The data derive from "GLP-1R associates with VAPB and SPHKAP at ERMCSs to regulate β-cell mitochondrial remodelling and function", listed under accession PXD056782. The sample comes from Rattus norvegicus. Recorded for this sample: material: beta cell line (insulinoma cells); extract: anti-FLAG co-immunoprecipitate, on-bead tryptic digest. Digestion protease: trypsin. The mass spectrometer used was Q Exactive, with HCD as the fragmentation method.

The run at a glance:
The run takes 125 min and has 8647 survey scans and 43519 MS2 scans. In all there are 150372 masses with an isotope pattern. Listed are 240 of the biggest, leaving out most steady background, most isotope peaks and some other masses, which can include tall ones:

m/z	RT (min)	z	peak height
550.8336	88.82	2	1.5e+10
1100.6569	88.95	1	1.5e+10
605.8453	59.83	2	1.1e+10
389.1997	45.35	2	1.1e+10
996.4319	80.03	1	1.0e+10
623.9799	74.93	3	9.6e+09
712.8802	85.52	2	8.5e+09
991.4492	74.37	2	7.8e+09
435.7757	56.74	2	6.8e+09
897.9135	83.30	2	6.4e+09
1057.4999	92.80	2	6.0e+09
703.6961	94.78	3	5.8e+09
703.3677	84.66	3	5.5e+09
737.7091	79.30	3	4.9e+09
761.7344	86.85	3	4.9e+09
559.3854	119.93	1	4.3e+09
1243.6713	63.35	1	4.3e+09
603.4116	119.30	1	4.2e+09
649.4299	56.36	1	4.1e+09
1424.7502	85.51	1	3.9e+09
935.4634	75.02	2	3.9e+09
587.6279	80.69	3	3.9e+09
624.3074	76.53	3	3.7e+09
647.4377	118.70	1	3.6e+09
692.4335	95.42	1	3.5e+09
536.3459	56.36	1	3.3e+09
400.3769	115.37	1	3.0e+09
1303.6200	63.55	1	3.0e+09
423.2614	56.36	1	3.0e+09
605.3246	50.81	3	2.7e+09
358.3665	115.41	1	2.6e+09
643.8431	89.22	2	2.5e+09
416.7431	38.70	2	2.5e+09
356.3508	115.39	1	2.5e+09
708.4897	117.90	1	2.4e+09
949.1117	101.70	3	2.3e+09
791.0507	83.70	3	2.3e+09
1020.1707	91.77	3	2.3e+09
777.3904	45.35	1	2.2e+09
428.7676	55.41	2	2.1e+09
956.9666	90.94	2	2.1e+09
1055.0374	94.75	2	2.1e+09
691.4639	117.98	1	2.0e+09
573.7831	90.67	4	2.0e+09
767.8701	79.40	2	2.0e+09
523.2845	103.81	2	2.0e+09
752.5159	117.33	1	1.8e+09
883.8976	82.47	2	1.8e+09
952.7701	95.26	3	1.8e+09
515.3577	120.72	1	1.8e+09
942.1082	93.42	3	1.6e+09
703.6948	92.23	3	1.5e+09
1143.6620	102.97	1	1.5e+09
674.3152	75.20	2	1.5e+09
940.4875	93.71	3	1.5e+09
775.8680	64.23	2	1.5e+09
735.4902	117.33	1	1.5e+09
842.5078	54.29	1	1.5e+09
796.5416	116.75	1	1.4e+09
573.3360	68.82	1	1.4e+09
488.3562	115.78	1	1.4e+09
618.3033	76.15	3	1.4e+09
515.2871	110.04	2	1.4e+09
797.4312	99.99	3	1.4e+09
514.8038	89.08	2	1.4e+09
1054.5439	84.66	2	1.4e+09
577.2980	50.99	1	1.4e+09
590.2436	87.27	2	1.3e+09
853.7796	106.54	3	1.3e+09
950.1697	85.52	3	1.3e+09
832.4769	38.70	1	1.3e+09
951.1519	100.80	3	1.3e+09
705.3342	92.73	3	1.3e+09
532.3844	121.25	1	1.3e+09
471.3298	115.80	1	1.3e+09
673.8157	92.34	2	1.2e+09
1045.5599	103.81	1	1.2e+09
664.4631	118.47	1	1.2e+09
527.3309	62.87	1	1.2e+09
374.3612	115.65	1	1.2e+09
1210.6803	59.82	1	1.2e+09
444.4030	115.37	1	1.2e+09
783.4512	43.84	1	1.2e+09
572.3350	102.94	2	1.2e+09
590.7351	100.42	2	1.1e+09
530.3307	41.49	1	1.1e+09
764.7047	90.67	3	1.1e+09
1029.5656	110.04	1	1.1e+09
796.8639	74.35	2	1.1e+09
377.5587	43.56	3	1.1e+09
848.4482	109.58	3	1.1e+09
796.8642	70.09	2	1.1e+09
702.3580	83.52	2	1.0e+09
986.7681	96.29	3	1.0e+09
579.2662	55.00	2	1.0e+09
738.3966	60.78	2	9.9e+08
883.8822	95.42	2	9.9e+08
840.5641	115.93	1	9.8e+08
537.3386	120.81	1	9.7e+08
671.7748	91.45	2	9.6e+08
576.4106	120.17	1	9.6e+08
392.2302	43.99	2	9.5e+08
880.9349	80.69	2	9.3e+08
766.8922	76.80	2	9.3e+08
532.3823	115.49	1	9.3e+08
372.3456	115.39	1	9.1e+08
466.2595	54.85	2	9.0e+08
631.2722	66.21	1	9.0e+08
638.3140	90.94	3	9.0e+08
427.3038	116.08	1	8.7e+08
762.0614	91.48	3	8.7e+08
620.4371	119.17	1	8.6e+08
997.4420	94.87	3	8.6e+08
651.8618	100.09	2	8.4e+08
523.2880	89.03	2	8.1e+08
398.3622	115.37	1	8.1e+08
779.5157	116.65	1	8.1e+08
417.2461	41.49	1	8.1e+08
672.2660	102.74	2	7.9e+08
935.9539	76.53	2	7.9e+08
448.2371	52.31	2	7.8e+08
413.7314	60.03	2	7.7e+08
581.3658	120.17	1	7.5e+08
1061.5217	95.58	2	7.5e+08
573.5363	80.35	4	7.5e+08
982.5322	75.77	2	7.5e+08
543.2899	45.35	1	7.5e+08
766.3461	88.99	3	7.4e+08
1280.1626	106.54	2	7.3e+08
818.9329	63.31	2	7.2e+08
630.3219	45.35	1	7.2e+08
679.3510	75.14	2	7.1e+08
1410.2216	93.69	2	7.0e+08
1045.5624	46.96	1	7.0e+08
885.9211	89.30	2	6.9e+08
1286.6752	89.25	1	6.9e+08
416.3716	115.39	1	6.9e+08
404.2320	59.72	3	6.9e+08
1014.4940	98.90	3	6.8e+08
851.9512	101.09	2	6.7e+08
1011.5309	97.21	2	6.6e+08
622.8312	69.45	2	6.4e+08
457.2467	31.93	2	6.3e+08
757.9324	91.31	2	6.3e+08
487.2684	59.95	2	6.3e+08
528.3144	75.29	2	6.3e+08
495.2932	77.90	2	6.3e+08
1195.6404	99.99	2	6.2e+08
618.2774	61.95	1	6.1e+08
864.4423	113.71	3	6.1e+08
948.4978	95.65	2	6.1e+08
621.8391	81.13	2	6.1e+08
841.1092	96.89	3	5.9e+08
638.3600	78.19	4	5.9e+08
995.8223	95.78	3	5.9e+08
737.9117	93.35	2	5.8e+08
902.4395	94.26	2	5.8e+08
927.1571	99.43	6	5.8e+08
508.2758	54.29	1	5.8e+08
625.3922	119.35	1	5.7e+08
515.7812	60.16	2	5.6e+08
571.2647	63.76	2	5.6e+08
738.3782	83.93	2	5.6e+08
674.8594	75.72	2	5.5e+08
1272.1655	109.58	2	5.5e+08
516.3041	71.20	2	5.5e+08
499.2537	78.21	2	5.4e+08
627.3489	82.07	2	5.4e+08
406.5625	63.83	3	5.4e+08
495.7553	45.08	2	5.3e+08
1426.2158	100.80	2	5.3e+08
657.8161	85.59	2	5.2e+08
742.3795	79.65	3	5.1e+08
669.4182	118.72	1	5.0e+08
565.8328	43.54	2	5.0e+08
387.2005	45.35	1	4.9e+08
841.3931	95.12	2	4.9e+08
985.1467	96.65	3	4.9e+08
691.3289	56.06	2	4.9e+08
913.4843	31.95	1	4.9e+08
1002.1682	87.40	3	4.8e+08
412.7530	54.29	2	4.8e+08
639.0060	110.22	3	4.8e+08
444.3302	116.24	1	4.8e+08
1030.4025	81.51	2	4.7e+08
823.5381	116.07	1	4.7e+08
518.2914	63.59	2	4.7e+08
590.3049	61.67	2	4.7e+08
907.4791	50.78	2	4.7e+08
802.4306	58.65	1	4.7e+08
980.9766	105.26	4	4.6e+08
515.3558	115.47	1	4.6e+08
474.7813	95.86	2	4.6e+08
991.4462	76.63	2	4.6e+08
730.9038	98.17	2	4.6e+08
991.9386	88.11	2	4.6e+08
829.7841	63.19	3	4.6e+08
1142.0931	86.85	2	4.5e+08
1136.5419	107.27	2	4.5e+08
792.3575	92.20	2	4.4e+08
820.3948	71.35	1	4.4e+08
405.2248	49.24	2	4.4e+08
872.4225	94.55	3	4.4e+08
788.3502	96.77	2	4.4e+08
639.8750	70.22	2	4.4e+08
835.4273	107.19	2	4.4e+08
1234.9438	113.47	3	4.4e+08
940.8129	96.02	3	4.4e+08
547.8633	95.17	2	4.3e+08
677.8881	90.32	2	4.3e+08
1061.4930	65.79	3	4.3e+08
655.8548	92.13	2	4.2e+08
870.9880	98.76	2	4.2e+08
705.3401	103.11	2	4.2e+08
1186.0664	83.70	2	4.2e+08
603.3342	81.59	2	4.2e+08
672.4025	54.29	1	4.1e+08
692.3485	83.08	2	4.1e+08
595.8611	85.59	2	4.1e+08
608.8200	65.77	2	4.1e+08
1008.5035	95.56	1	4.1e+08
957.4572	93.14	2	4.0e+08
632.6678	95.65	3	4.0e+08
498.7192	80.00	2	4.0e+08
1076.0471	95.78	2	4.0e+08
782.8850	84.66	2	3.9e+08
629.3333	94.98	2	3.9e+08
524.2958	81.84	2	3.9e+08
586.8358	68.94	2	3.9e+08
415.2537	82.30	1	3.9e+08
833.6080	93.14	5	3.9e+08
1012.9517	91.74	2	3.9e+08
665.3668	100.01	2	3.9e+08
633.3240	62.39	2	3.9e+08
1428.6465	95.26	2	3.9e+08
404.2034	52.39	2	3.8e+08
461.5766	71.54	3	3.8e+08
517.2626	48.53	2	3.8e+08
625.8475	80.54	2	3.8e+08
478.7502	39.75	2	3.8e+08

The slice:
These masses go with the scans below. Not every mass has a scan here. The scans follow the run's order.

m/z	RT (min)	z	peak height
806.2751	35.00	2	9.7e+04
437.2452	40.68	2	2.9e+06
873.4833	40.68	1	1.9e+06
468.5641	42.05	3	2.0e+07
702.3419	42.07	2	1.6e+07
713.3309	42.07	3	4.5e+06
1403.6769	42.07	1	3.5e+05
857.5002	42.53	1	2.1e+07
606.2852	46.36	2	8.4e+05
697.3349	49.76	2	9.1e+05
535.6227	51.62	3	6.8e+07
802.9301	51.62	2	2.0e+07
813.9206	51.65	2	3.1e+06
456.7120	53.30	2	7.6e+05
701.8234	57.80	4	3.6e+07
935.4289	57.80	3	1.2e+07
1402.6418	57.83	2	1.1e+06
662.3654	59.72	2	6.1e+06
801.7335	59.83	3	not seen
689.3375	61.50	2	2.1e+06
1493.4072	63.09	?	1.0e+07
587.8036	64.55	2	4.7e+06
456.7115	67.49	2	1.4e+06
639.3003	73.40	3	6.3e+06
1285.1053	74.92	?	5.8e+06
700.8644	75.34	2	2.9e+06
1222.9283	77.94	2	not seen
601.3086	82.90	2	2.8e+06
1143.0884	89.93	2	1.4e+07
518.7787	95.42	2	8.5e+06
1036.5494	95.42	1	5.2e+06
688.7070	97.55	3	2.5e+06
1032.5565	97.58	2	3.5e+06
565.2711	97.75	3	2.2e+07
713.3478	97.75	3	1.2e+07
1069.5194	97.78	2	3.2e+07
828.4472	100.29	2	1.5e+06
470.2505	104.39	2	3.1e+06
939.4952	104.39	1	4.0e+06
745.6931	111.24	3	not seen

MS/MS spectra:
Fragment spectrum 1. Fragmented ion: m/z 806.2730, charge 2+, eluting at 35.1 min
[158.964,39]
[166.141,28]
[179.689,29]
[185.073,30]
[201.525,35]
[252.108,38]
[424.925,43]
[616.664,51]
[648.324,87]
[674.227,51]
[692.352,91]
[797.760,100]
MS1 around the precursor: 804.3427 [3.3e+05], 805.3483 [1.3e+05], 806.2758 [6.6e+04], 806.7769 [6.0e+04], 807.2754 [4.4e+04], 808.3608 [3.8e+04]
Peaks accounted for: no assignments
Ranking: unidentified

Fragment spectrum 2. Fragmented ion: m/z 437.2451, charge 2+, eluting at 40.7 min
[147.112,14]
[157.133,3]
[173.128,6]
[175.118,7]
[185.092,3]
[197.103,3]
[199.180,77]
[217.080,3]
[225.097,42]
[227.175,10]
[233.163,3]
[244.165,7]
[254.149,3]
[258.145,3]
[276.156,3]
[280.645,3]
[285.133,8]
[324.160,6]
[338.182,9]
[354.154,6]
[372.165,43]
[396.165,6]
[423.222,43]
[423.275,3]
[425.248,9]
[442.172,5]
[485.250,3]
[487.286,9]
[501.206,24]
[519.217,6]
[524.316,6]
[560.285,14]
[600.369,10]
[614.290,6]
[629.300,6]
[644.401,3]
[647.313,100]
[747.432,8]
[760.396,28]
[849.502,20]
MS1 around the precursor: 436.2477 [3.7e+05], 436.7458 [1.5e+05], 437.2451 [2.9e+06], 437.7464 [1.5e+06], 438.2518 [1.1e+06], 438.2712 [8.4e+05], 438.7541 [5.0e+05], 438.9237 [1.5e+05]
Peaks accounted for:
147.112 → y1
197.103 → internal SH-CO
199.180 → a2
225.097 → internal SH
227.175 → b2
258.145 → y2-H2O
276.156 → y2
280.645 → y4++
285.133 → internal HF
324.160 → y5++
338.182 → internal ISH
354.154 → internal SHF-H2O
372.165 → internal SHF
423.222 → y3
485.250 → internal ISHF
501.206 → internal SHFE
560.285 → y4
629.300 → y5-H2O
647.313 → y5
760.396 → y6
Ranking:
* LISHFEK 99%

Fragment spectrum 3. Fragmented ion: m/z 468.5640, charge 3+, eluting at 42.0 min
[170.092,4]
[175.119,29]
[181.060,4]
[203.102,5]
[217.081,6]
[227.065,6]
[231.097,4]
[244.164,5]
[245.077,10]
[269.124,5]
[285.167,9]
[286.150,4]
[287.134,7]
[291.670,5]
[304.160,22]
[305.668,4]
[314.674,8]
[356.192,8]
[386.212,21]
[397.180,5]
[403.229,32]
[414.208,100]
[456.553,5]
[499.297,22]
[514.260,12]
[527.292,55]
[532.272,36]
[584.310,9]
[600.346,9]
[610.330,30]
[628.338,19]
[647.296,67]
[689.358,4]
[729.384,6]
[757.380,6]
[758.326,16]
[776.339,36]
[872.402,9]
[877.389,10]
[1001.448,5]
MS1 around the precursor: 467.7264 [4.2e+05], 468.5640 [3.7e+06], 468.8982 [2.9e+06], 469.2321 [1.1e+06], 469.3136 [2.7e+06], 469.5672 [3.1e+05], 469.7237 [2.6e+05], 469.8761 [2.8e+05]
Peaks accounted for:
175.119 → y1
203.102 → internal TE-CO
217.081 → internal ED-CO
227.065 → internal ED-H2O
231.097 → internal TE
245.077 → internal ED
285.167 → b3
286.150 → y2-H2O
287.134 → y2-NH3
304.160 → y2
305.668 → b6-H2O++
314.674 → b6++
386.212 → a4
397.180 → b4-NH3
403.229 → y3
414.208 → b4
499.297 → a5
514.260 → y4-H2O
527.292 → b5
532.272 → y4
600.346 → a6
610.330 → b6-H2O
628.338 → b6
647.296 → y5
729.384 → a7
757.380 → b7
758.326 → y6-H2O
776.339 → y6
872.402 → b8
877.389 → y7
1001.448 → b9
Ranking:
* RAGELTEDEVER 99%

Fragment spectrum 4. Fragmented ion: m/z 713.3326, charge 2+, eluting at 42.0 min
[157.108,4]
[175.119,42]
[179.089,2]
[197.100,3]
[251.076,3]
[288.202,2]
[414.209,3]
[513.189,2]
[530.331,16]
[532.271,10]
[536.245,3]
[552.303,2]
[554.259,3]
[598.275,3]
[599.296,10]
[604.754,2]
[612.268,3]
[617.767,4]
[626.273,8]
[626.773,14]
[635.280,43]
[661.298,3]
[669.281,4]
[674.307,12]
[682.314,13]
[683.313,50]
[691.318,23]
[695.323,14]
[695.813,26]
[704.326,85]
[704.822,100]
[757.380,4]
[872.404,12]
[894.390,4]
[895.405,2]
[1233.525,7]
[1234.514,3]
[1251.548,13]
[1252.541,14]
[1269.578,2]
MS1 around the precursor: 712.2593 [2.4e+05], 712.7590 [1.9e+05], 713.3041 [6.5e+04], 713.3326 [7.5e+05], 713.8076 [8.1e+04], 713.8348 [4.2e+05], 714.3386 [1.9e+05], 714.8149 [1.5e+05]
Peaks accounted for:
157.108 → y1-H2O
175.119 → y1
414.209 → b4
536.245 → y4-H2O
554.259 → y4
617.767 → b11-NH3++
626.273 → b11++
626.773 → y11-NH3++
635.280 → y11++
669.281 → y5
704.326 → p-H2O++
704.822 → p-NH3++
757.380 → b7
872.404 → b8
1233.525 → b11-H2O
1234.514 → b11-NH3
1251.548 → b11
1252.541 → y11-NH3
1269.578 → y11
Ranking:
* RAGELTEDEVER with a sodium ion in place of a proton (+21.982 Da); the site is not settled 40%

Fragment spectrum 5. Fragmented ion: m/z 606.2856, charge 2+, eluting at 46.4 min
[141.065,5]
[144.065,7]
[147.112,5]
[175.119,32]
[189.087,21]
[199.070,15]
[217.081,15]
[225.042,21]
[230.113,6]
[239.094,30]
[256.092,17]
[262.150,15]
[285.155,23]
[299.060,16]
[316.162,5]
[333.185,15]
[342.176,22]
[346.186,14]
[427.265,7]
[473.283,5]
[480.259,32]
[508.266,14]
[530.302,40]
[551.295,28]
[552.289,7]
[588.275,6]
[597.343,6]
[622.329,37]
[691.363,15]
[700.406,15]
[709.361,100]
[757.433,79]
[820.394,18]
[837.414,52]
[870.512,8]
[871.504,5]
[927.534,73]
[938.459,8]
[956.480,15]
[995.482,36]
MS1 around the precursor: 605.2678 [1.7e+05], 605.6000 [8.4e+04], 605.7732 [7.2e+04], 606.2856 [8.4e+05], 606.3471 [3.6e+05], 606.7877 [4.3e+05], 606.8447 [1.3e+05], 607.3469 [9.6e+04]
Peaks accounted for:
175.119 → y1
189.087 → a2
199.070 → b2-H2O
217.081 → b2
230.113 → internal TQ
256.092 → b3-H2O
262.150 → y2
316.162 → y3-NH3
333.185 → y3
346.186 → y7-H2O++
480.259 → y4
551.295 → y5
622.329 → y6
691.363 → y7-H2O
709.361 → y7
820.394 → y8-NH3
837.414 → y8
938.459 → y9
995.482 → y10
Ranking:
* DTGTQSAAFASR 99%

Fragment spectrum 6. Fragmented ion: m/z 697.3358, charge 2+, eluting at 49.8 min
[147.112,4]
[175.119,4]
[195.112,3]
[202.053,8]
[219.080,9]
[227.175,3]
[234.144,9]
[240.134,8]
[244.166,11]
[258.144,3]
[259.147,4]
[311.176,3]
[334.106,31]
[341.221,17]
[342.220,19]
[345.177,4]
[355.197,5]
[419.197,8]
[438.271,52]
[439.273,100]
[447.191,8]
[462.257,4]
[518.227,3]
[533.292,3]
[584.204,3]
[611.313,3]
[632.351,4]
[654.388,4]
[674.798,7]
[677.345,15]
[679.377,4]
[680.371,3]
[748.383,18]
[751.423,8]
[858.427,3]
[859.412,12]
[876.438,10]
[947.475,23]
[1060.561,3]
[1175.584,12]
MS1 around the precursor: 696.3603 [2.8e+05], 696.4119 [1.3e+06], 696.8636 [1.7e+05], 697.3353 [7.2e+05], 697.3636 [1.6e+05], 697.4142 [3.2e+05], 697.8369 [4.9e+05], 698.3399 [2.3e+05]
Peaks accounted for:
147.112 → y1
219.080 → b2
234.144 → y2
240.134 → internal SAV-H2O
258.144 → internal SAV
334.106 → b3
345.177 → y3-H2O
419.197 → a4
447.191 → b4
462.257 → y4
518.227 → b5
533.292 → y5
677.345 → y7
748.383 → y8
858.427 → y9-H2O
859.412 → y9-NH3
876.438 → y9
947.475 → y10
1060.561 → y11
1175.584 → y12
Ranking:
* AM[+15.9949]DLAQAGSAVESK 99%

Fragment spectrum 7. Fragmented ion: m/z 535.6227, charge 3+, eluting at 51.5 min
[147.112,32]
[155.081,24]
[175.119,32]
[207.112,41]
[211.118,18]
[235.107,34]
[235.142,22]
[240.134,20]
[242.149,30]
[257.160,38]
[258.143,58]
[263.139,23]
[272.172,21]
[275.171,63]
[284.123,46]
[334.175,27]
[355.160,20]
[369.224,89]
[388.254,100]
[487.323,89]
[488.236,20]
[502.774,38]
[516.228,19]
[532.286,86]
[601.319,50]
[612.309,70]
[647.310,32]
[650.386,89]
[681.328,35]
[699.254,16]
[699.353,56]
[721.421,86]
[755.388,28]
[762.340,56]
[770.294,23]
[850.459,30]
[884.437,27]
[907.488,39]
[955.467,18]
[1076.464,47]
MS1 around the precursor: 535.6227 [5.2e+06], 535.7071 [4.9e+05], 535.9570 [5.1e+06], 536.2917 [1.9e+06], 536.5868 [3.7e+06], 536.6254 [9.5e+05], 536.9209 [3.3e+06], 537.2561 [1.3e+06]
Peaks accounted for:
147.112 → y1
155.081 → internal PG
207.112 → internal AY-CO
235.107 → internal AY
235.142 → internal YV-CO
242.149 → internal IQ
257.160 → y2-H2O
258.143 → y2-NH3
263.139 → internal YV
275.171 → y2
284.123 → internal EPG
334.175 → internal AYV
355.160 → internal PGEA
388.254 → y3
487.323 → y4
488.236 → internal KETE
502.774 → y9++
601.319 → b5
650.386 → y5
721.421 → y6
755.388 → b7
850.459 → y7
884.437 → b8
907.488 → y8
955.467 → b9
Ranking:
* LKETEPGEAYVIQK 99%
Probably co-isolated: ARPATDSFDDYPPR [z=3] - y1 175.119, y2 272.172, y3 369.224, y4 532.286, b6 612.309, y5 647.310, y6 762.340, b10 1076.464

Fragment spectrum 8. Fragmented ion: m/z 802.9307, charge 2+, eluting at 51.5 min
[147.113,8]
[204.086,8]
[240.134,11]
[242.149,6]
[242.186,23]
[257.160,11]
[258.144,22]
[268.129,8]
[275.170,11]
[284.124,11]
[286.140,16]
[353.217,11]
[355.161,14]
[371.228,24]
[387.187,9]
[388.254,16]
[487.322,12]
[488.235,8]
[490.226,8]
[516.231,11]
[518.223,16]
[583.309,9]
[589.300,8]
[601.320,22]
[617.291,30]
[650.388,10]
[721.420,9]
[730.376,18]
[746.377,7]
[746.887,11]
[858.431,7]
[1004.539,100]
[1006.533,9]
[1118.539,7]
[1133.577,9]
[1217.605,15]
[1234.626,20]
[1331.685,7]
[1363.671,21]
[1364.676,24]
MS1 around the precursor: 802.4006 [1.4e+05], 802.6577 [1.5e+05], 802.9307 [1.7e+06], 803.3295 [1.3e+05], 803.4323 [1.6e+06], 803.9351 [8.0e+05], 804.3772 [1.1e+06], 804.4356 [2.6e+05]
Same neutral mass as scan 7, in a different charge state and at about the same time. Shared peaks include scan 7's b5, y1, y2, y3, y4, y5 and y6.
Peaks accounted for:
147.113 → y1
242.149 → internal IQ
242.186 → b2
257.160 → y2-H2O
258.144 → y2-NH3
275.170 → y2
284.124 → internal EPG
353.217 → b3-H2O
355.161 → internal PGEA
371.228 → b3
388.254 → y3
487.322 → y4
488.235 → internal KETE
518.223 → internal PGEAY
583.309 → b5-H2O
601.320 → b5
617.291 → internal PGEAYV
650.388 → y5
721.420 → y6
746.377 → y13++
1004.539 → y9
1118.539 → b10
1133.577 → y10
1217.605 → b11
1234.626 → y11
1363.671 → y12
1364.676 → y12 13C
Ranking:
* LKETEPGEAYVIQK 99%

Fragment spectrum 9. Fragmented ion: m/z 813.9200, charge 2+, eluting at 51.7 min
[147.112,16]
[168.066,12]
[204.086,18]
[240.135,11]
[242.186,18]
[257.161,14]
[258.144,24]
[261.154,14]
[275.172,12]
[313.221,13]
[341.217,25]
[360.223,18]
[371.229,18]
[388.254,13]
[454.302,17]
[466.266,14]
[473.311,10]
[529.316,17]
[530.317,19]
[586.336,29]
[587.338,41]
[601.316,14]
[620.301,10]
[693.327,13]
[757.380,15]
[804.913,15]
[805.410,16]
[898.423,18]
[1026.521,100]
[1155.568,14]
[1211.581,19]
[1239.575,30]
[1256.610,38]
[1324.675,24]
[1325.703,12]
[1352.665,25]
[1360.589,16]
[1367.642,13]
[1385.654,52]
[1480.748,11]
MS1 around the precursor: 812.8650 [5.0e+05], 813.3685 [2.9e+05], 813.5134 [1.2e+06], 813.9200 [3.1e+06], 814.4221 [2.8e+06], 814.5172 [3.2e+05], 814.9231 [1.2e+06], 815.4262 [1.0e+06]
Relative to scan 8, the neutral mass is about 21.98 Da heavier. Recurring here: that scan's b2, b3, b5, y1, y2 and y3. Moved by the same mass: scan 8's b11 to 1239.575, y9 to 1026.521, y10 to 1155.568, y11 to 1256.610, y12 to 1385.654.
Peaks accounted for:
147.112 → y1
242.186 → b2
257.161 → y2-H2O
258.144 → y2-NH3
275.172 → y2
341.217 → internal VIQ
371.229 → b3
388.254 → y3
601.316 → b5
620.301 → b11++
693.327 → y12++
757.380 → y13++
804.913 → p-H2O++
805.410 → p-NH3++
1026.521 → y9
1155.568 → y10
1211.581 → a11
1239.575 → b11
1256.610 → y11
1324.675 → a12
1352.665 → b12
1367.642 → y12-H2O
1385.654 → y12
Ranking:
* LKETEPGEAYVIQK with a sodium ion in place of a proton (+21.982 Da) (unlocalised) 90%

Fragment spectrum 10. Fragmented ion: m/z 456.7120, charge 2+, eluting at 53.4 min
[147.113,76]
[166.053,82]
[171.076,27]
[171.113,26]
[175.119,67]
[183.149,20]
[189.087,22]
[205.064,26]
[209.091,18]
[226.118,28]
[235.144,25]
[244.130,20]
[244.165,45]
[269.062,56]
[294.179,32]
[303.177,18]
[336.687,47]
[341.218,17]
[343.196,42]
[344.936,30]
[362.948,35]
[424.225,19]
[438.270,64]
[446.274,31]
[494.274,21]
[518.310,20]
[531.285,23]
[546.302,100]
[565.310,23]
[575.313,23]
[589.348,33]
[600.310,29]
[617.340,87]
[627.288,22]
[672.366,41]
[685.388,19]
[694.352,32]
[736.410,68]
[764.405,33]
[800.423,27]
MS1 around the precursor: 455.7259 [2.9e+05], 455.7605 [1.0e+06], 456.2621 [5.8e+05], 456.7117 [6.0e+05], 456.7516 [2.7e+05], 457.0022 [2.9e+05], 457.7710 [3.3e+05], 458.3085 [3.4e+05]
Peaks accounted for:
166.053 → y1
205.064 → y2-CH4SO
226.118 → b2-H2O
244.130 → b2
269.062 → y2
343.196 → b3
Ranking:
* DKVSLTCM[+15.9949] 95%

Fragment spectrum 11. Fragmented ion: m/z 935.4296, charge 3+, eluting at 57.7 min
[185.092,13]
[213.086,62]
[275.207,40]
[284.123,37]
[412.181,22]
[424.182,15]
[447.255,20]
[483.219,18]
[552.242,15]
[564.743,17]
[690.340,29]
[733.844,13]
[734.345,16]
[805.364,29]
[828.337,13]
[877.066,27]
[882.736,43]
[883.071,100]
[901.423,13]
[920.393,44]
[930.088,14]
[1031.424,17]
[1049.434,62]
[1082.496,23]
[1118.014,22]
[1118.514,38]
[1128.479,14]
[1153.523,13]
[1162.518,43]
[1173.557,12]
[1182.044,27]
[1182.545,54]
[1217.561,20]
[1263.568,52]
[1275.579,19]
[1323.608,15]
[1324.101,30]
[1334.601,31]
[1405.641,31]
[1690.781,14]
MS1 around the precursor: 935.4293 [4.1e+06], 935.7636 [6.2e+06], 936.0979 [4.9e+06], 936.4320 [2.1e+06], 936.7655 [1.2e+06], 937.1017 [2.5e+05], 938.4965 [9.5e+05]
Peaks accounted for:
185.092 → internal PD-CO
213.086 → internal PD
275.207 → y2
284.123 → internal PDA
412.181 → internal PDAGA
424.182 → b5-H2O
447.255 → y4
483.219 → internal PDAGAA
552.242 → b7-H2O
690.340 → y6
805.364 → y7
882.736 → y26+++
883.071 → y26+++ 13C
901.423 → y17-NH3++
920.393 → y8
1031.424 → y9-H2O
1049.434 → y9
1082.496 → y20++
1118.014 → y21++
1118.514 → y21++ 13C
1153.523 → y22++
1162.518 → y10
1182.044 → y23++
1182.545 → y23++ 13C
1217.561 → y24++
1263.568 → y11
1323.608 → y26++
1324.101 → y26++ 13C
1334.601 → y12
1405.641 → y13
1690.781 → y16
Ranking:
* GTPDAGAASEEKGDIAATLEDDNEGDKK 99%

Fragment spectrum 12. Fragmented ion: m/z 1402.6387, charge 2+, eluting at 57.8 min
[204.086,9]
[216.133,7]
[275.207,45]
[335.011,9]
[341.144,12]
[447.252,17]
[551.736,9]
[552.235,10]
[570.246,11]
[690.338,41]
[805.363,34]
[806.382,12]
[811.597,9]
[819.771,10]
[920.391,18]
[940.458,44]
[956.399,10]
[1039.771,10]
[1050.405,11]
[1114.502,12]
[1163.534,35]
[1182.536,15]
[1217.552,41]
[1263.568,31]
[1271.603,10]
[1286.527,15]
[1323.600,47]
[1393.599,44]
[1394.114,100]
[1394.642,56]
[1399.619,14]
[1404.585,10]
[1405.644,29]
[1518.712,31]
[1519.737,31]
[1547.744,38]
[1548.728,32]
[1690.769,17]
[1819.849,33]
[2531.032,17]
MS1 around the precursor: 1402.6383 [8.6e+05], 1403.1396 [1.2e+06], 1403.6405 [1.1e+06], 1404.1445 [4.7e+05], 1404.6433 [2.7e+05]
Same neutral mass as scan 11, in a different charge state and at about the same time. Shared peaks include that scan's y6, y7, y8, y11, y13, y16, y24++ and y26++.
Peaks accounted for:
275.207 → y2
341.144 → internal PDAG
447.252 → y4
552.235 → b7-H2O
570.246 → b7
690.338 → y6
805.363 → y7
920.391 → y8
1114.502 → b12
1217.552 → y24++
1263.568 → y11
1286.527 → b14
1323.600 → y26++
1394.114 → p-NH3++
1399.619 → b15
1405.644 → y13
1518.712 → y14
1690.769 → y16
Ranking:
* GTPDAGAASEEKGDIAATLEDDNEGDKK 90%

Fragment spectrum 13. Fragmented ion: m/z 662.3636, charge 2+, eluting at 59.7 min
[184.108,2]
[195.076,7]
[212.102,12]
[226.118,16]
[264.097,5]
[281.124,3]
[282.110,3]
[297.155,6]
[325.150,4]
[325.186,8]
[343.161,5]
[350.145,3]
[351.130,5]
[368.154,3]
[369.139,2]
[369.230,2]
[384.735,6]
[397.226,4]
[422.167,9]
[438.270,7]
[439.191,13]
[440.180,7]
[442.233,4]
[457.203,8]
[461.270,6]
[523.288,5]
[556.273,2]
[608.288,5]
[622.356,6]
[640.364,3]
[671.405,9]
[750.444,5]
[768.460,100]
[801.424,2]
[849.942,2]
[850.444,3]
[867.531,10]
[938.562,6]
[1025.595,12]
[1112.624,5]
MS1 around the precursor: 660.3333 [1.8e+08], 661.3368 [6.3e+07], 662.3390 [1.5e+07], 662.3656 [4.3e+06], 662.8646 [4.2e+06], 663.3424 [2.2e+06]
Peaks accounted for:
184.108 → a2
195.076 → b2-NH3
212.102 → b2
281.124 → b3-H2O
282.110 → b3-NH3
343.161 → internal PSSA
368.154 → b4-H2O
369.139 → b4-NH3
384.735 → y8++
439.191 → b5-H2O
440.180 → b5-NH3
457.203 → b5
461.270 → y5
523.288 → internal PPLAGS
556.273 → b6
671.405 → y7
750.444 → y8-H2O
768.460 → y8
867.531 → y9
938.562 → y10
1025.595 → y11
1112.624 → y12
Ranking:
* NPSSAVPPLAGSVK 90%

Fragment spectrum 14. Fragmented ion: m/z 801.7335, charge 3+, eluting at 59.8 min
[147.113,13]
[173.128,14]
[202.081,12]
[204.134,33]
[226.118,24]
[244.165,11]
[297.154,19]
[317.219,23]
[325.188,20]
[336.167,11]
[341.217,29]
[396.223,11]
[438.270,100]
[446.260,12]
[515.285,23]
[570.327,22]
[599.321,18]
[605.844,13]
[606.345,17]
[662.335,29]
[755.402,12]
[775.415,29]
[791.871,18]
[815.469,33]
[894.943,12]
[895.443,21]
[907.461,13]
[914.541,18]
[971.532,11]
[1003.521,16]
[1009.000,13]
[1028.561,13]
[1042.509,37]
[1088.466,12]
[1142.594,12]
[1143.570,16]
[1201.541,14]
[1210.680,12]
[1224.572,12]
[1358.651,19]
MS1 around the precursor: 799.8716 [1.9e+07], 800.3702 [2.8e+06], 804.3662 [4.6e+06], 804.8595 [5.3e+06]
Peaks accounted for:
147.113 → y1
173.128 → a2
204.134 → y2
297.154 → b3-H2O
317.219 → y3
446.260 → y4
662.335 → y6
775.415 → y7
894.943 → y17++
895.443 → y17++ 13C
907.461 → b9
971.532 → y9
1009.000 → y19++
1028.561 → y10
1142.594 → y11
Ranking:
* LSNADIHGVHSENGPVLSEELGK at M+1 55%
* LSNADIHGVHSEN[+0.9840]GPVLSEELGK 35%

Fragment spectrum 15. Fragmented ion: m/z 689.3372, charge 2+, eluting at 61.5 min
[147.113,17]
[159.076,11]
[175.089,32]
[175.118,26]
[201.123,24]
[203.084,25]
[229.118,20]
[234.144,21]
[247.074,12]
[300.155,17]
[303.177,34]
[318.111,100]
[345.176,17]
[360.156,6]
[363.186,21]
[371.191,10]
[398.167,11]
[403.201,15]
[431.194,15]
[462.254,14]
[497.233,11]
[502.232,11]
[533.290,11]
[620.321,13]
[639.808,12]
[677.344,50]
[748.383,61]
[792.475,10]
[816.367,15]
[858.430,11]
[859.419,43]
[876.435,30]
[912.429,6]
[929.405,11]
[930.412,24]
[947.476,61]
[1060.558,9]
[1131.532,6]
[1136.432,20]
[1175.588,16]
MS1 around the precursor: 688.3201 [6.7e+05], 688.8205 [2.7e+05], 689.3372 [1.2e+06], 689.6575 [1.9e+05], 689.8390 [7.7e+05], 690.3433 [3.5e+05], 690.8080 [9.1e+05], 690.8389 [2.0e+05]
Compared with scan 6, this peptide measures about 16.00 Da lighter. The peaks in common include scan 6's y4, y5, y7, y8, y9, y10, y11 and y12. Shifted by that mass: that scan's b2 to 203.084, b3 to 318.111, b4 to 431.194, b5 to 502.232.
Peaks accounted for:
147.113 → y1
159.076 → internal SA
175.089 → a2
201.123 → internal DL-CO
203.084 → b2
229.118 → internal DL
234.144 → y2
247.074 → internal MD
300.155 → internal DLA
318.111 → b3
345.176 → y3-H2O
360.156 → internal MDL
363.186 → y3
403.201 → a4
431.194 → b4
462.254 → y4
502.232 → b5
533.290 → y5
620.321 → y6
677.344 → y7
748.383 → y8
858.430 → y9-H2O
859.419 → y9-NH3
876.435 → y9
947.476 → y10
1060.558 → y11
1175.588 → y12
Ranking:
* AMDLAQAGSAVESK 99%

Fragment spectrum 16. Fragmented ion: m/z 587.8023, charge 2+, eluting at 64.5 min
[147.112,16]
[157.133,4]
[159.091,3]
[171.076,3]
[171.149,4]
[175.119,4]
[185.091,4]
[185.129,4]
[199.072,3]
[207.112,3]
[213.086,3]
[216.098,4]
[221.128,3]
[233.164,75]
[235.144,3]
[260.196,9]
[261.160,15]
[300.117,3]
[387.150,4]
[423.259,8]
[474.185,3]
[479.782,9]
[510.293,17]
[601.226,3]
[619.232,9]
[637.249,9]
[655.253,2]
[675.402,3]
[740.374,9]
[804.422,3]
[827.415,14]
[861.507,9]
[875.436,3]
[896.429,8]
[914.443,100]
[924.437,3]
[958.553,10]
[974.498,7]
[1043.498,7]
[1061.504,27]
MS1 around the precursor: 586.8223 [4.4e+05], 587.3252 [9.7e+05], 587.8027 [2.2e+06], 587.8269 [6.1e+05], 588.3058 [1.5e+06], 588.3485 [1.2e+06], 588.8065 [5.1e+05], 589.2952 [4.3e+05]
Peaks accounted for:
147.112 → y1
233.164 → a2
260.196 → y2
261.160 → b2
423.259 → y3
510.293 → y4
740.374 → y6
827.415 → y7
896.429 → y8-H2O
914.443 → y8
1043.498 → y9-H2O
1061.504 → y9
Ranking:
* IFSSTESYLK 99%

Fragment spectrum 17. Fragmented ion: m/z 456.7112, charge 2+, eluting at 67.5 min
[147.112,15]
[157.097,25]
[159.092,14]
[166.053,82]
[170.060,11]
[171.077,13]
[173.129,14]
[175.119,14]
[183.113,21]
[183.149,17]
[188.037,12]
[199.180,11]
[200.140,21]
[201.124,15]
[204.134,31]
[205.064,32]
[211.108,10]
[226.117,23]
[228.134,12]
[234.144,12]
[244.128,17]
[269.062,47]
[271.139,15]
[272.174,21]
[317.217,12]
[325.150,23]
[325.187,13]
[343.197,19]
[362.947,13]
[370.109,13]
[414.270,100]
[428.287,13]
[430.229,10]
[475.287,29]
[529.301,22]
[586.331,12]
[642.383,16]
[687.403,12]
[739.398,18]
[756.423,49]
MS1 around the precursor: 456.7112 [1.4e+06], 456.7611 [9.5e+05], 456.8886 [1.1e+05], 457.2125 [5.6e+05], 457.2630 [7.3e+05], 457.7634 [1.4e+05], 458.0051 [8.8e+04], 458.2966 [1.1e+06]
Same precursor as scan 10, but 14 min later. The peaks in common include that scan's b2, b3, y1 and y2.
Peaks accounted for:
166.053 → y1
205.064 → y2-CH4SO
226.117 → b2-H2O
244.128 → b2
269.062 → y2
325.187 → b3-H2O
343.197 → b3
370.109 → y3
428.287 → internal KVSL
430.229 → b4
Ranking:
* DKVSLTCM[+15.9949] 99%

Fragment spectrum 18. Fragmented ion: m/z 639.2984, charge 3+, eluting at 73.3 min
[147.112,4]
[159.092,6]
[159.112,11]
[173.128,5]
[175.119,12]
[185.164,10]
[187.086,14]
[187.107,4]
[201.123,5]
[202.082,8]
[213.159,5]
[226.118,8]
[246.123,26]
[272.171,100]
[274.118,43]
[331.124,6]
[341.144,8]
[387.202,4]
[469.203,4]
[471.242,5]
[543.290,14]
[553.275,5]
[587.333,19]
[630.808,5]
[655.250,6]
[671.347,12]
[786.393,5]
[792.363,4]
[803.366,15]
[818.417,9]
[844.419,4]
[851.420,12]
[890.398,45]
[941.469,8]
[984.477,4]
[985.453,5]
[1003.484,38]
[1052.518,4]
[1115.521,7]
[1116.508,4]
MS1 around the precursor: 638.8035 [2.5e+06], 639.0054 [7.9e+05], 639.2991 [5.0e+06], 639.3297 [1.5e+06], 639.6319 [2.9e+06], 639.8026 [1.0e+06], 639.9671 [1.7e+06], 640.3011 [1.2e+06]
Peaks accounted for:
175.119 → y1
202.082 → b2
272.171 → y2
331.124 → b3
341.144 → internal PQD
387.202 → y3
469.203 → internal PQDQ
543.290 → y5
671.347 → y6
818.417 → y7
Ranking:
* NSEPQDQGELFQGVDPR 99%

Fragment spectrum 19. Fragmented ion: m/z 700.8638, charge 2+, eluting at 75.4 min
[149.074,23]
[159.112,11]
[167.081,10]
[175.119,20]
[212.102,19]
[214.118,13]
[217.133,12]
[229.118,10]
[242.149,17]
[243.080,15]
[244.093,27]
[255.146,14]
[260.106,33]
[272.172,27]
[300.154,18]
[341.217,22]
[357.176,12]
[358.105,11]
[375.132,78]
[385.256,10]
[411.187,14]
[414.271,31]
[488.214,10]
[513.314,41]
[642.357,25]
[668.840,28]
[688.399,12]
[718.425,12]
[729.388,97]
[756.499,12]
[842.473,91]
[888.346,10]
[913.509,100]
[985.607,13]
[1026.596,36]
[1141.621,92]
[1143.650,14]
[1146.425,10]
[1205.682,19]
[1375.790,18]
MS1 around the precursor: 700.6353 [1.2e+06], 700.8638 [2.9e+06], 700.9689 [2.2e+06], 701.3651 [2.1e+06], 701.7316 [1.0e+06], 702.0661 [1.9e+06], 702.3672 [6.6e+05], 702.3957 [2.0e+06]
Peaks accounted for:
175.119 → y1
229.118 → internal DL
242.149 → internal GAL
243.080 → b2-NH3
244.093 → internal QD
255.146 → y2-NH3
260.106 → b2
272.172 → y2
300.154 → internal DLA
357.176 → internal QDL
358.105 → b3-NH3
375.132 → b3
385.256 → y3
488.214 → b4
513.314 → y5
642.357 → y6
729.388 → y7
842.473 → y8
913.509 → y9
1026.596 → y10
1141.621 → y11
Ranking:
* MQDLALSEGALPR 99%

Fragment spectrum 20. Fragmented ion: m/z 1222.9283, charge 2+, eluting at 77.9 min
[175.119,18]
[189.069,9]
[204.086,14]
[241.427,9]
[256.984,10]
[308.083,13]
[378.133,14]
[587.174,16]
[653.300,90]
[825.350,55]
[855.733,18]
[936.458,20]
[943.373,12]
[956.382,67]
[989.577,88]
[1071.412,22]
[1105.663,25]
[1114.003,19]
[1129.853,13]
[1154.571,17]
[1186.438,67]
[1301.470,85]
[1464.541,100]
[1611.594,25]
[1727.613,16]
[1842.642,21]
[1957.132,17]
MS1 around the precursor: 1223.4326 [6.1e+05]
Peaks accounted for:
175.119 → y1
189.069 → internal GM
587.174 → b6-NH3
653.300 → y7
825.350 → y9
956.382 → y10
1071.412 → y11
1186.438 → y12
1301.470 → y13
1464.541 → y14
1611.594 → y15
Ranking:
* GGMNDEDDFYDDDMGDGGGGSYR 90%

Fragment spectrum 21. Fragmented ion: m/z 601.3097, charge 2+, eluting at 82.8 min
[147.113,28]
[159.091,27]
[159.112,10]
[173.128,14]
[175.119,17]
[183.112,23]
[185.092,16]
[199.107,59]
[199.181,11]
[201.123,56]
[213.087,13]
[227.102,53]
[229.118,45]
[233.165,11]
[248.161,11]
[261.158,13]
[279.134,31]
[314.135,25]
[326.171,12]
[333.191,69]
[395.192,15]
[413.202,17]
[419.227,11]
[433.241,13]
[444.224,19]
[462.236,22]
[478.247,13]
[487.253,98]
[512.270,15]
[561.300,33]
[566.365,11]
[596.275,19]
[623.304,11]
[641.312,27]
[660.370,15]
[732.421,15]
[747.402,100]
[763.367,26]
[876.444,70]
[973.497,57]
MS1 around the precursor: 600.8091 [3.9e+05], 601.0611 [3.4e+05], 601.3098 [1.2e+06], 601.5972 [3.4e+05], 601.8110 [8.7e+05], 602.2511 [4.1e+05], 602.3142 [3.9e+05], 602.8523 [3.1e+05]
Peaks accounted for:
147.113 → y1
159.091 → imm W
185.092 → internal DP-CO
199.107 → internal PE-CO
201.123 → a2
213.087 → internal DP
227.102 → internal PE
229.118 → b2
314.135 → internal PES
326.171 → b3
333.191 → y2
413.202 → internal PESV
444.224 → y3-H2O
462.236 → y3
478.247 → y8-H2O++
487.253 → y8++
512.270 → internal PESVV
561.300 → y4
623.304 → b6-H2O
641.312 → b6
660.370 → y5
747.402 → y6
876.444 → y7
973.497 → y8
Ranking:
* IDPESVVEWK 99%

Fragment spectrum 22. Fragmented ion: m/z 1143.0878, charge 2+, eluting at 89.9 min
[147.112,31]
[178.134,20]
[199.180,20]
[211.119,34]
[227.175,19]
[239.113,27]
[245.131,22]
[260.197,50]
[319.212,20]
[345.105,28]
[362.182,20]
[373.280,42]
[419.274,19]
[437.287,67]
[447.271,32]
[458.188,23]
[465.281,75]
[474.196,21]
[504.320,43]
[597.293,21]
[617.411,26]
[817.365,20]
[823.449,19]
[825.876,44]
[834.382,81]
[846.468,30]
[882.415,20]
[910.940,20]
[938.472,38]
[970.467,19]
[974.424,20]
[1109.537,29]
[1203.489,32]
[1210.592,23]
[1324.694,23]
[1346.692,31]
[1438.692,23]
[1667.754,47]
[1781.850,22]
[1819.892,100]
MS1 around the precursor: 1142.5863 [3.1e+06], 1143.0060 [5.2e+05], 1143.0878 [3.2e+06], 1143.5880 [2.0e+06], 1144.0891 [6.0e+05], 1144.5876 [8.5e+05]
Peaks accounted for:
147.112 → y1
260.197 → y2
373.280 → y3
504.320 → y4
617.411 → y5
825.876 → b15-H2O++
846.468 → y7
882.415 → b16-H2O++
1781.850 → b16
Ranking:
* AKPHENFNSDSLVNDIMLLK 90%

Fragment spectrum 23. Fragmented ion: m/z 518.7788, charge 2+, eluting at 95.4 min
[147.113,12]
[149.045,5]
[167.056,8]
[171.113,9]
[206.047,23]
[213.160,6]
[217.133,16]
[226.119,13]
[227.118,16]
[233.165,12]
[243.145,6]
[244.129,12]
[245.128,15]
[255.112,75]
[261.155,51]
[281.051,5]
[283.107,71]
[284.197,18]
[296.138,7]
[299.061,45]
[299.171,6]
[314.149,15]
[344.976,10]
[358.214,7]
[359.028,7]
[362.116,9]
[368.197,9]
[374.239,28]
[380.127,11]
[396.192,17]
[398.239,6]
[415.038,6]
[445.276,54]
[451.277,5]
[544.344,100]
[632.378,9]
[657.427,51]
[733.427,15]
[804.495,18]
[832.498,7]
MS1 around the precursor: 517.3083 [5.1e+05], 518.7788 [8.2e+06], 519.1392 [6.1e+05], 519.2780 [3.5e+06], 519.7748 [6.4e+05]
Peaks accounted for:
147.113 → y1
171.113 → internal VA
213.160 → internal IV
217.133 → internal PF-CO
243.145 → y2-H2O
244.129 → y2-NH3
245.128 → internal PF
261.155 → y2
284.197 → internal IVA
299.171 → internal ALN
358.214 → internal PFI
362.116 → b3-H2O
374.239 → y3
380.127 → b3
398.239 → internal VALN
445.276 → y4
451.277 → y8++
544.344 → y5
657.427 → y6
804.495 → y7
Ranking:
* C[+31.9898]PFIVALNK 90%

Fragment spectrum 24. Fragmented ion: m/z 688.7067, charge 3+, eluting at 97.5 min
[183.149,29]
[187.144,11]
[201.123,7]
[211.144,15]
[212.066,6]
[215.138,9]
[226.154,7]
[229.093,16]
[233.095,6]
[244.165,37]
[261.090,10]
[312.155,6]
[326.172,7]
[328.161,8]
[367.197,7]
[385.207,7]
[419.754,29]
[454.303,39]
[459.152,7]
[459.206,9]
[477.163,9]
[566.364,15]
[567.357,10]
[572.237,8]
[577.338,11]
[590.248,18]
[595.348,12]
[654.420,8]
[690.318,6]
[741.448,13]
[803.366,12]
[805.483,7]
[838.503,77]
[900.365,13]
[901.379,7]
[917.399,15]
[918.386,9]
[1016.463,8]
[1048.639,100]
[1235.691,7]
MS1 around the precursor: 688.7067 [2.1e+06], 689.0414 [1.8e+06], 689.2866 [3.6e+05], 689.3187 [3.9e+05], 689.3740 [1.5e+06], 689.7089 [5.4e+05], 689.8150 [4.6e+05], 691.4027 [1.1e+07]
Peaks accounted for:
183.149 → internal PL-CO
187.144 → internal TL-CO
201.123 → internal SL
211.144 → internal PL
215.138 → internal TL
226.154 → y2-H2O
229.093 → internal NN
233.095 → a2
244.165 → y2
261.090 → b2
328.161 → internal VNN
385.207 → internal LPSS
419.754 → y8++
454.303 → y4
459.152 → b4-H2O
459.206 → internal EDTL
477.163 → b4
572.237 → b5-H2O
590.248 → b5
595.348 → internal PLPSSL
654.420 → y6
741.448 → y7
803.366 → b7
838.503 → y8
900.365 → b8-NH3
917.399 → b8
1016.463 → b9
1048.639 → y10
Ranking:
* MEDTLVNNVPLPSSLPLPK 99%

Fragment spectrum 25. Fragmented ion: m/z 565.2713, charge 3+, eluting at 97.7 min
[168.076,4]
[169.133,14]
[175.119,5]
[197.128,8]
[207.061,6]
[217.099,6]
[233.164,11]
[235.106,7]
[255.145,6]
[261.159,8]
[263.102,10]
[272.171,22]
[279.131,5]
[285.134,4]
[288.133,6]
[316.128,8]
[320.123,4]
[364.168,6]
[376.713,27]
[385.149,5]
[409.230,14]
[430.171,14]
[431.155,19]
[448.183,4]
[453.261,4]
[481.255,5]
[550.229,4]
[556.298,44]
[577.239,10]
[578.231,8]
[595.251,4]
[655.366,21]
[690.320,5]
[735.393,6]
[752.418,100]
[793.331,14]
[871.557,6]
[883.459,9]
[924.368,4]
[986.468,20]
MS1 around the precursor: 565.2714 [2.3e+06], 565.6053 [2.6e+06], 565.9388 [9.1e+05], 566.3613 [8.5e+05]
Peaks accounted for:
168.076 → b2-H2O
169.133 → internal PV-CO
175.119 → y1
197.128 → internal PV
217.099 → internal LC
233.164 → internal FL-CO
235.106 → internal FD-CO
255.145 → y2-NH3
261.159 → internal FL
263.102 → internal FD
272.171 → y2
285.134 → internal FH
316.128 → b3-NH3
320.123 → internal GFD
364.168 → internal FLC
376.713 → y6++
409.230 → y3
430.171 → b4-H2O
431.155 → b4-NH3
448.183 → b4
481.255 → internal PVFH
556.298 → y4
577.239 → b5-H2O
595.251 → b5
655.366 → y5
690.320 → b6-H2O
735.393 → y6-NH3
752.418 → y6
793.331 → b7-H2O
883.459 → y7
924.368 → b8-H2O
986.468 → y8
Ranking:
* QGFDFLCMPVFHPR 99%

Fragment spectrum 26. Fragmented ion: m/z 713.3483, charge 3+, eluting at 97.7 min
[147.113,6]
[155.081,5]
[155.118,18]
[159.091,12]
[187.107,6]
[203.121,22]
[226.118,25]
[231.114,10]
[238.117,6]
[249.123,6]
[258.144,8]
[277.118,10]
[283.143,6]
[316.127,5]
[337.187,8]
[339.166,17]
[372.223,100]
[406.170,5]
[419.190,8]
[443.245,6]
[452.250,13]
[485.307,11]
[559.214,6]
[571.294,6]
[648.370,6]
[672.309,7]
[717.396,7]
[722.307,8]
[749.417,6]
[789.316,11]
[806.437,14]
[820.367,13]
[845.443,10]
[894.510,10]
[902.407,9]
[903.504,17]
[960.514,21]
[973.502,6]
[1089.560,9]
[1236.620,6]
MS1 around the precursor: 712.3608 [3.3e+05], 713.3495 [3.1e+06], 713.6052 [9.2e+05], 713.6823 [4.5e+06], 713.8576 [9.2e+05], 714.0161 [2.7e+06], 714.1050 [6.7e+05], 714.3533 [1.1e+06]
Peaks accounted for:
147.113 → y1
155.081 → internal GP
159.091 → imm W
203.121 → a2
226.118 → internal PQ
231.114 → b2
249.123 → internal FE-CO
258.144 → y2-NH3
277.118 → internal FE
316.127 → internal EW
372.223 → y3
419.190 → internal PGTY
443.245 → y8-H2O++
452.250 → y8++
485.307 → y4
648.370 → y5
749.417 → y6
789.316 → b7
806.437 → y7
902.407 → b8
960.514 → y9
1089.560 → y10
1236.620 → y11
Ranking:
* VMAGDEWLFEGPGTYIPQK 99%

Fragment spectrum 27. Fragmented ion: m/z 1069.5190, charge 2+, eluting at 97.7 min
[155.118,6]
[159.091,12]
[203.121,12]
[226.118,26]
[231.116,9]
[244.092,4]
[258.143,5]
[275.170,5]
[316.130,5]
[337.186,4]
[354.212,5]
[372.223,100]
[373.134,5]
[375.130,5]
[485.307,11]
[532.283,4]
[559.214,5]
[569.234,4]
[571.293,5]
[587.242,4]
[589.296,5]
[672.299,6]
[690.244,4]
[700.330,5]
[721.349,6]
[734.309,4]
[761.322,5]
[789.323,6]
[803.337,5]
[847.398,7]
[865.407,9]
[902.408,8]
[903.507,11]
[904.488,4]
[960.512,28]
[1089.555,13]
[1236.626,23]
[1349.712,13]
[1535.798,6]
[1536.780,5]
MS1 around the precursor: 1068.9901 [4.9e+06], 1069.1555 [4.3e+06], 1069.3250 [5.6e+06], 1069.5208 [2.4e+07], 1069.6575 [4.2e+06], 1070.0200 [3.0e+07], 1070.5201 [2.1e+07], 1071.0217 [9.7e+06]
Same neutral mass as scan 26, at another charge and at about the same time. Recurring here: that scan's b2, b7, b8, y3, y4, y9, y10 and y11.
Peaks accounted for:
159.091 → imm W
203.121 → a2
226.118 → internal PQ
231.116 → b2
244.092 → internal AGD
258.143 → y2-NH3
275.170 → y2
316.130 → internal EW
354.212 → y3-H2O
372.223 → y3
373.134 → internal AGDE
375.130 → internal MAGD
485.307 → y4
761.322 → a7
789.323 → b7
902.408 → b8
960.512 → y9
1089.555 → y10
1236.626 → y11
1349.712 → y12
1535.798 → y13
Ranking:
* VMAGDEWLFEGPGTYIPQK 99%

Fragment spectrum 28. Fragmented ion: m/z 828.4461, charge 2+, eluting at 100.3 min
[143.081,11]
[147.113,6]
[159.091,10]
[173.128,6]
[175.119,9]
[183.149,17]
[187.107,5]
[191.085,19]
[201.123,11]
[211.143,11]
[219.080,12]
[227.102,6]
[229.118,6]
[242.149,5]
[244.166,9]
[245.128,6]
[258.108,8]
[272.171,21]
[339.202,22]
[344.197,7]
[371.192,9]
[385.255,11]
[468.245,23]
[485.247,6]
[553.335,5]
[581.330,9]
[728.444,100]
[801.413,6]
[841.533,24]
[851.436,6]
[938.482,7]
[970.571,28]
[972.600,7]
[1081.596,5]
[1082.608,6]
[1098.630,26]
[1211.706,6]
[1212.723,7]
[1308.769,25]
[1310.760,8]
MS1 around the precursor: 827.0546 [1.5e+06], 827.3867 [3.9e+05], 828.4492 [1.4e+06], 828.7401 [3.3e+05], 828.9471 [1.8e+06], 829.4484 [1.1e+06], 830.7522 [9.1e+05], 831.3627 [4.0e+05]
Peaks accounted for:
175.119 → y1
183.149 → internal PL-CO
191.085 → a2
211.143 → internal PL
219.080 → b2
227.102 → internal EP
242.149 → internal LQ
245.128 → internal PF
258.108 → internal QE
272.171 → y2
339.202 → internal PLQ
344.197 → internal PFV
371.192 → internal LQE
385.255 → y3
468.245 → internal EPLQ
581.330 → internal PLQEI
728.444 → y6
841.533 → y7
970.571 → y8
1081.596 → y9-NH3
1082.608 → y9-NH3 13C
1098.630 → y9
1211.706 → y10
1308.769 → y11
Ranking:
* SMEPLQEIPFVIPR 99%

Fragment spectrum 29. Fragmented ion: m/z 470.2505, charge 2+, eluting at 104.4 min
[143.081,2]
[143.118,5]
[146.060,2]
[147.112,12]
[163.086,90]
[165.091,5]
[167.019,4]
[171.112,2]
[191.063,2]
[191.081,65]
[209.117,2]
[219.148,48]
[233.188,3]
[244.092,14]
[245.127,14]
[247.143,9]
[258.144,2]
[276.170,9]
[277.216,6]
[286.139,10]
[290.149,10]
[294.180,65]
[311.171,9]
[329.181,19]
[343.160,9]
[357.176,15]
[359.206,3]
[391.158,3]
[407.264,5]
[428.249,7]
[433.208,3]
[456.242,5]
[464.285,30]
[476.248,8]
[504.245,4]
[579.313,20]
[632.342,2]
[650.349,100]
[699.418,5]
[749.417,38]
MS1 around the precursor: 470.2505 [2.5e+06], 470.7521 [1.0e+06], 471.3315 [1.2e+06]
Peaks accounted for:
143.118 → internal VA-CO
147.112 → y1
163.086 → a1
171.112 → internal VA
191.081 → b1
244.092 → internal ADG
276.170 → y2-H2O
286.139 → internal VAD
290.149 → b2
294.180 → y2
343.160 → internal VADG
357.176 → internal ADGI
407.264 → y3
433.208 → internal DGIF
464.285 → y4
579.313 → y5
632.342 → y6-H2O
650.349 → y6
749.417 → y7
Ranking:
* [+43.0058]-FVADGIFK 90%

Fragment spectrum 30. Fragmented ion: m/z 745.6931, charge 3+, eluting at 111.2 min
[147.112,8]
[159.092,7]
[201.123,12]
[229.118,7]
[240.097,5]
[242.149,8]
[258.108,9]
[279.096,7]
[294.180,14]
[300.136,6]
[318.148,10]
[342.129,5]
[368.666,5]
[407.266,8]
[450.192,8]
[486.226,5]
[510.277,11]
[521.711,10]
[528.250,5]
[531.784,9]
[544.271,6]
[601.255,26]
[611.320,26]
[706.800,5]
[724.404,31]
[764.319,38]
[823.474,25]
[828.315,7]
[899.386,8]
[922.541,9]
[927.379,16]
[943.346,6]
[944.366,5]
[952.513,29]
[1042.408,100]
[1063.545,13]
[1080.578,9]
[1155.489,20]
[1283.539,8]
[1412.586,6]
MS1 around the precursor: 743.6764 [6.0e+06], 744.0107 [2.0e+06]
Peaks accounted for:
147.112 → y1
201.123 → internal DL-CO
229.118 → internal DL
240.097 → internal QE-H2O
242.149 → internal LQ
258.108 → internal QE
279.096 → internal DY
294.180 → y2
300.136 → internal LTC-H2O
318.148 → internal LTC
407.266 → y3
486.226 → b4
510.277 → y4
521.711 → b8++
531.784 → y9-H2O++
601.255 → b5
611.320 → y5
706.800 → b11++
724.404 → y6
764.319 → b6
823.474 → y7
899.386 → a7
927.379 → b7
952.513 → y8
1042.408 → b8
1063.545 → y9-NH3
1080.578 → y9
1155.489 → b9
1283.539 → b10
1412.586 → b11
Ranking:
* VDRDDYYDLQEVLTCLFK 99%

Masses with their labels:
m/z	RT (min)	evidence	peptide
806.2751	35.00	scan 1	not assigned
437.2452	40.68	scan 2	LISHFEK
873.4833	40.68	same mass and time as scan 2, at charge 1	LISHFEK
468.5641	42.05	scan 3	RAGELTEDEVER
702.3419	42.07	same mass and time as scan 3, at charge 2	RAGELTEDEVER
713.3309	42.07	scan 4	RAGELTEDEVER with a sodium ion in place of a proton (+21.982 Da) (unlocalised) (only a guess)
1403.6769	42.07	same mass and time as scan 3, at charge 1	RAGELTEDEVER
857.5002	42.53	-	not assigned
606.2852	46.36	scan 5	DTGTQSAAFASR
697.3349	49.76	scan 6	AM[+15.9949]DLAQAGSAVESK
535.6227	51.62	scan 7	LKETEPGEAYVIQK
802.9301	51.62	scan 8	LKETEPGEAYVIQK
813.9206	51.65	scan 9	LKETEPGEAYVIQK plus a sodium ion in place of a proton (+21.982 Da), site not determined
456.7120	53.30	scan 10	DKVSLTCM[+15.9949]
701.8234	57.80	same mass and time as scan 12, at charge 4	GTPDAGAASEEKGDIAATLEDDNEGDKK
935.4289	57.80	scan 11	GTPDAGAASEEKGDIAATLEDDNEGDKK
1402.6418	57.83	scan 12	GTPDAGAASEEKGDIAATLEDDNEGDKK
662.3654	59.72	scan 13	NPSSAVPPLAGSVK
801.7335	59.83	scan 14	LSNADIHGVHSENGPVLSEELGK at M+1 (uncertain)
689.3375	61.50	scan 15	AMDLAQAGSAVESK
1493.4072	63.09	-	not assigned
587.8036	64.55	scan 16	IFSSTESYLK
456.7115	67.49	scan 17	DKVSLTCM[+15.9949]
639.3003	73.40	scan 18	NSEPQDQGELFQGVDPR
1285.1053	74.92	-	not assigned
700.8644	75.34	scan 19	MQDLALSEGALPR
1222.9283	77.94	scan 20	GGMNDEDDFYDDDMGDGGGGSYR
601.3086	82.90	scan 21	IDPESVVEWK
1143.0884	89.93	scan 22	AKPHENFNSDSLVNDIMLLK
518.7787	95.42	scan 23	C[+31.9898]PFIVALNK
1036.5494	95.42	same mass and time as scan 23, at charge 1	C[+31.9898]PFIVALNK
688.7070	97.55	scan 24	MEDTLVNNVPLPSSLPLPK
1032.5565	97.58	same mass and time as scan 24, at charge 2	MEDTLVNNVPLPSSLPLPK
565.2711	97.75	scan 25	QGFDFLCMPVFHPR
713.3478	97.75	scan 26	VMAGDEWLFEGPGTYIPQK
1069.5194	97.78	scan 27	VMAGDEWLFEGPGTYIPQK
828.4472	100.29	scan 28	SMEPLQEIPFVIPR
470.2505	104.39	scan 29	[+43.0058]-FVADGIFK
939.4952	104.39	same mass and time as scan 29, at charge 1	[+43.0058]-FVADGIFK
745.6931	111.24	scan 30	VDRDDYYDLQEVLTCLFK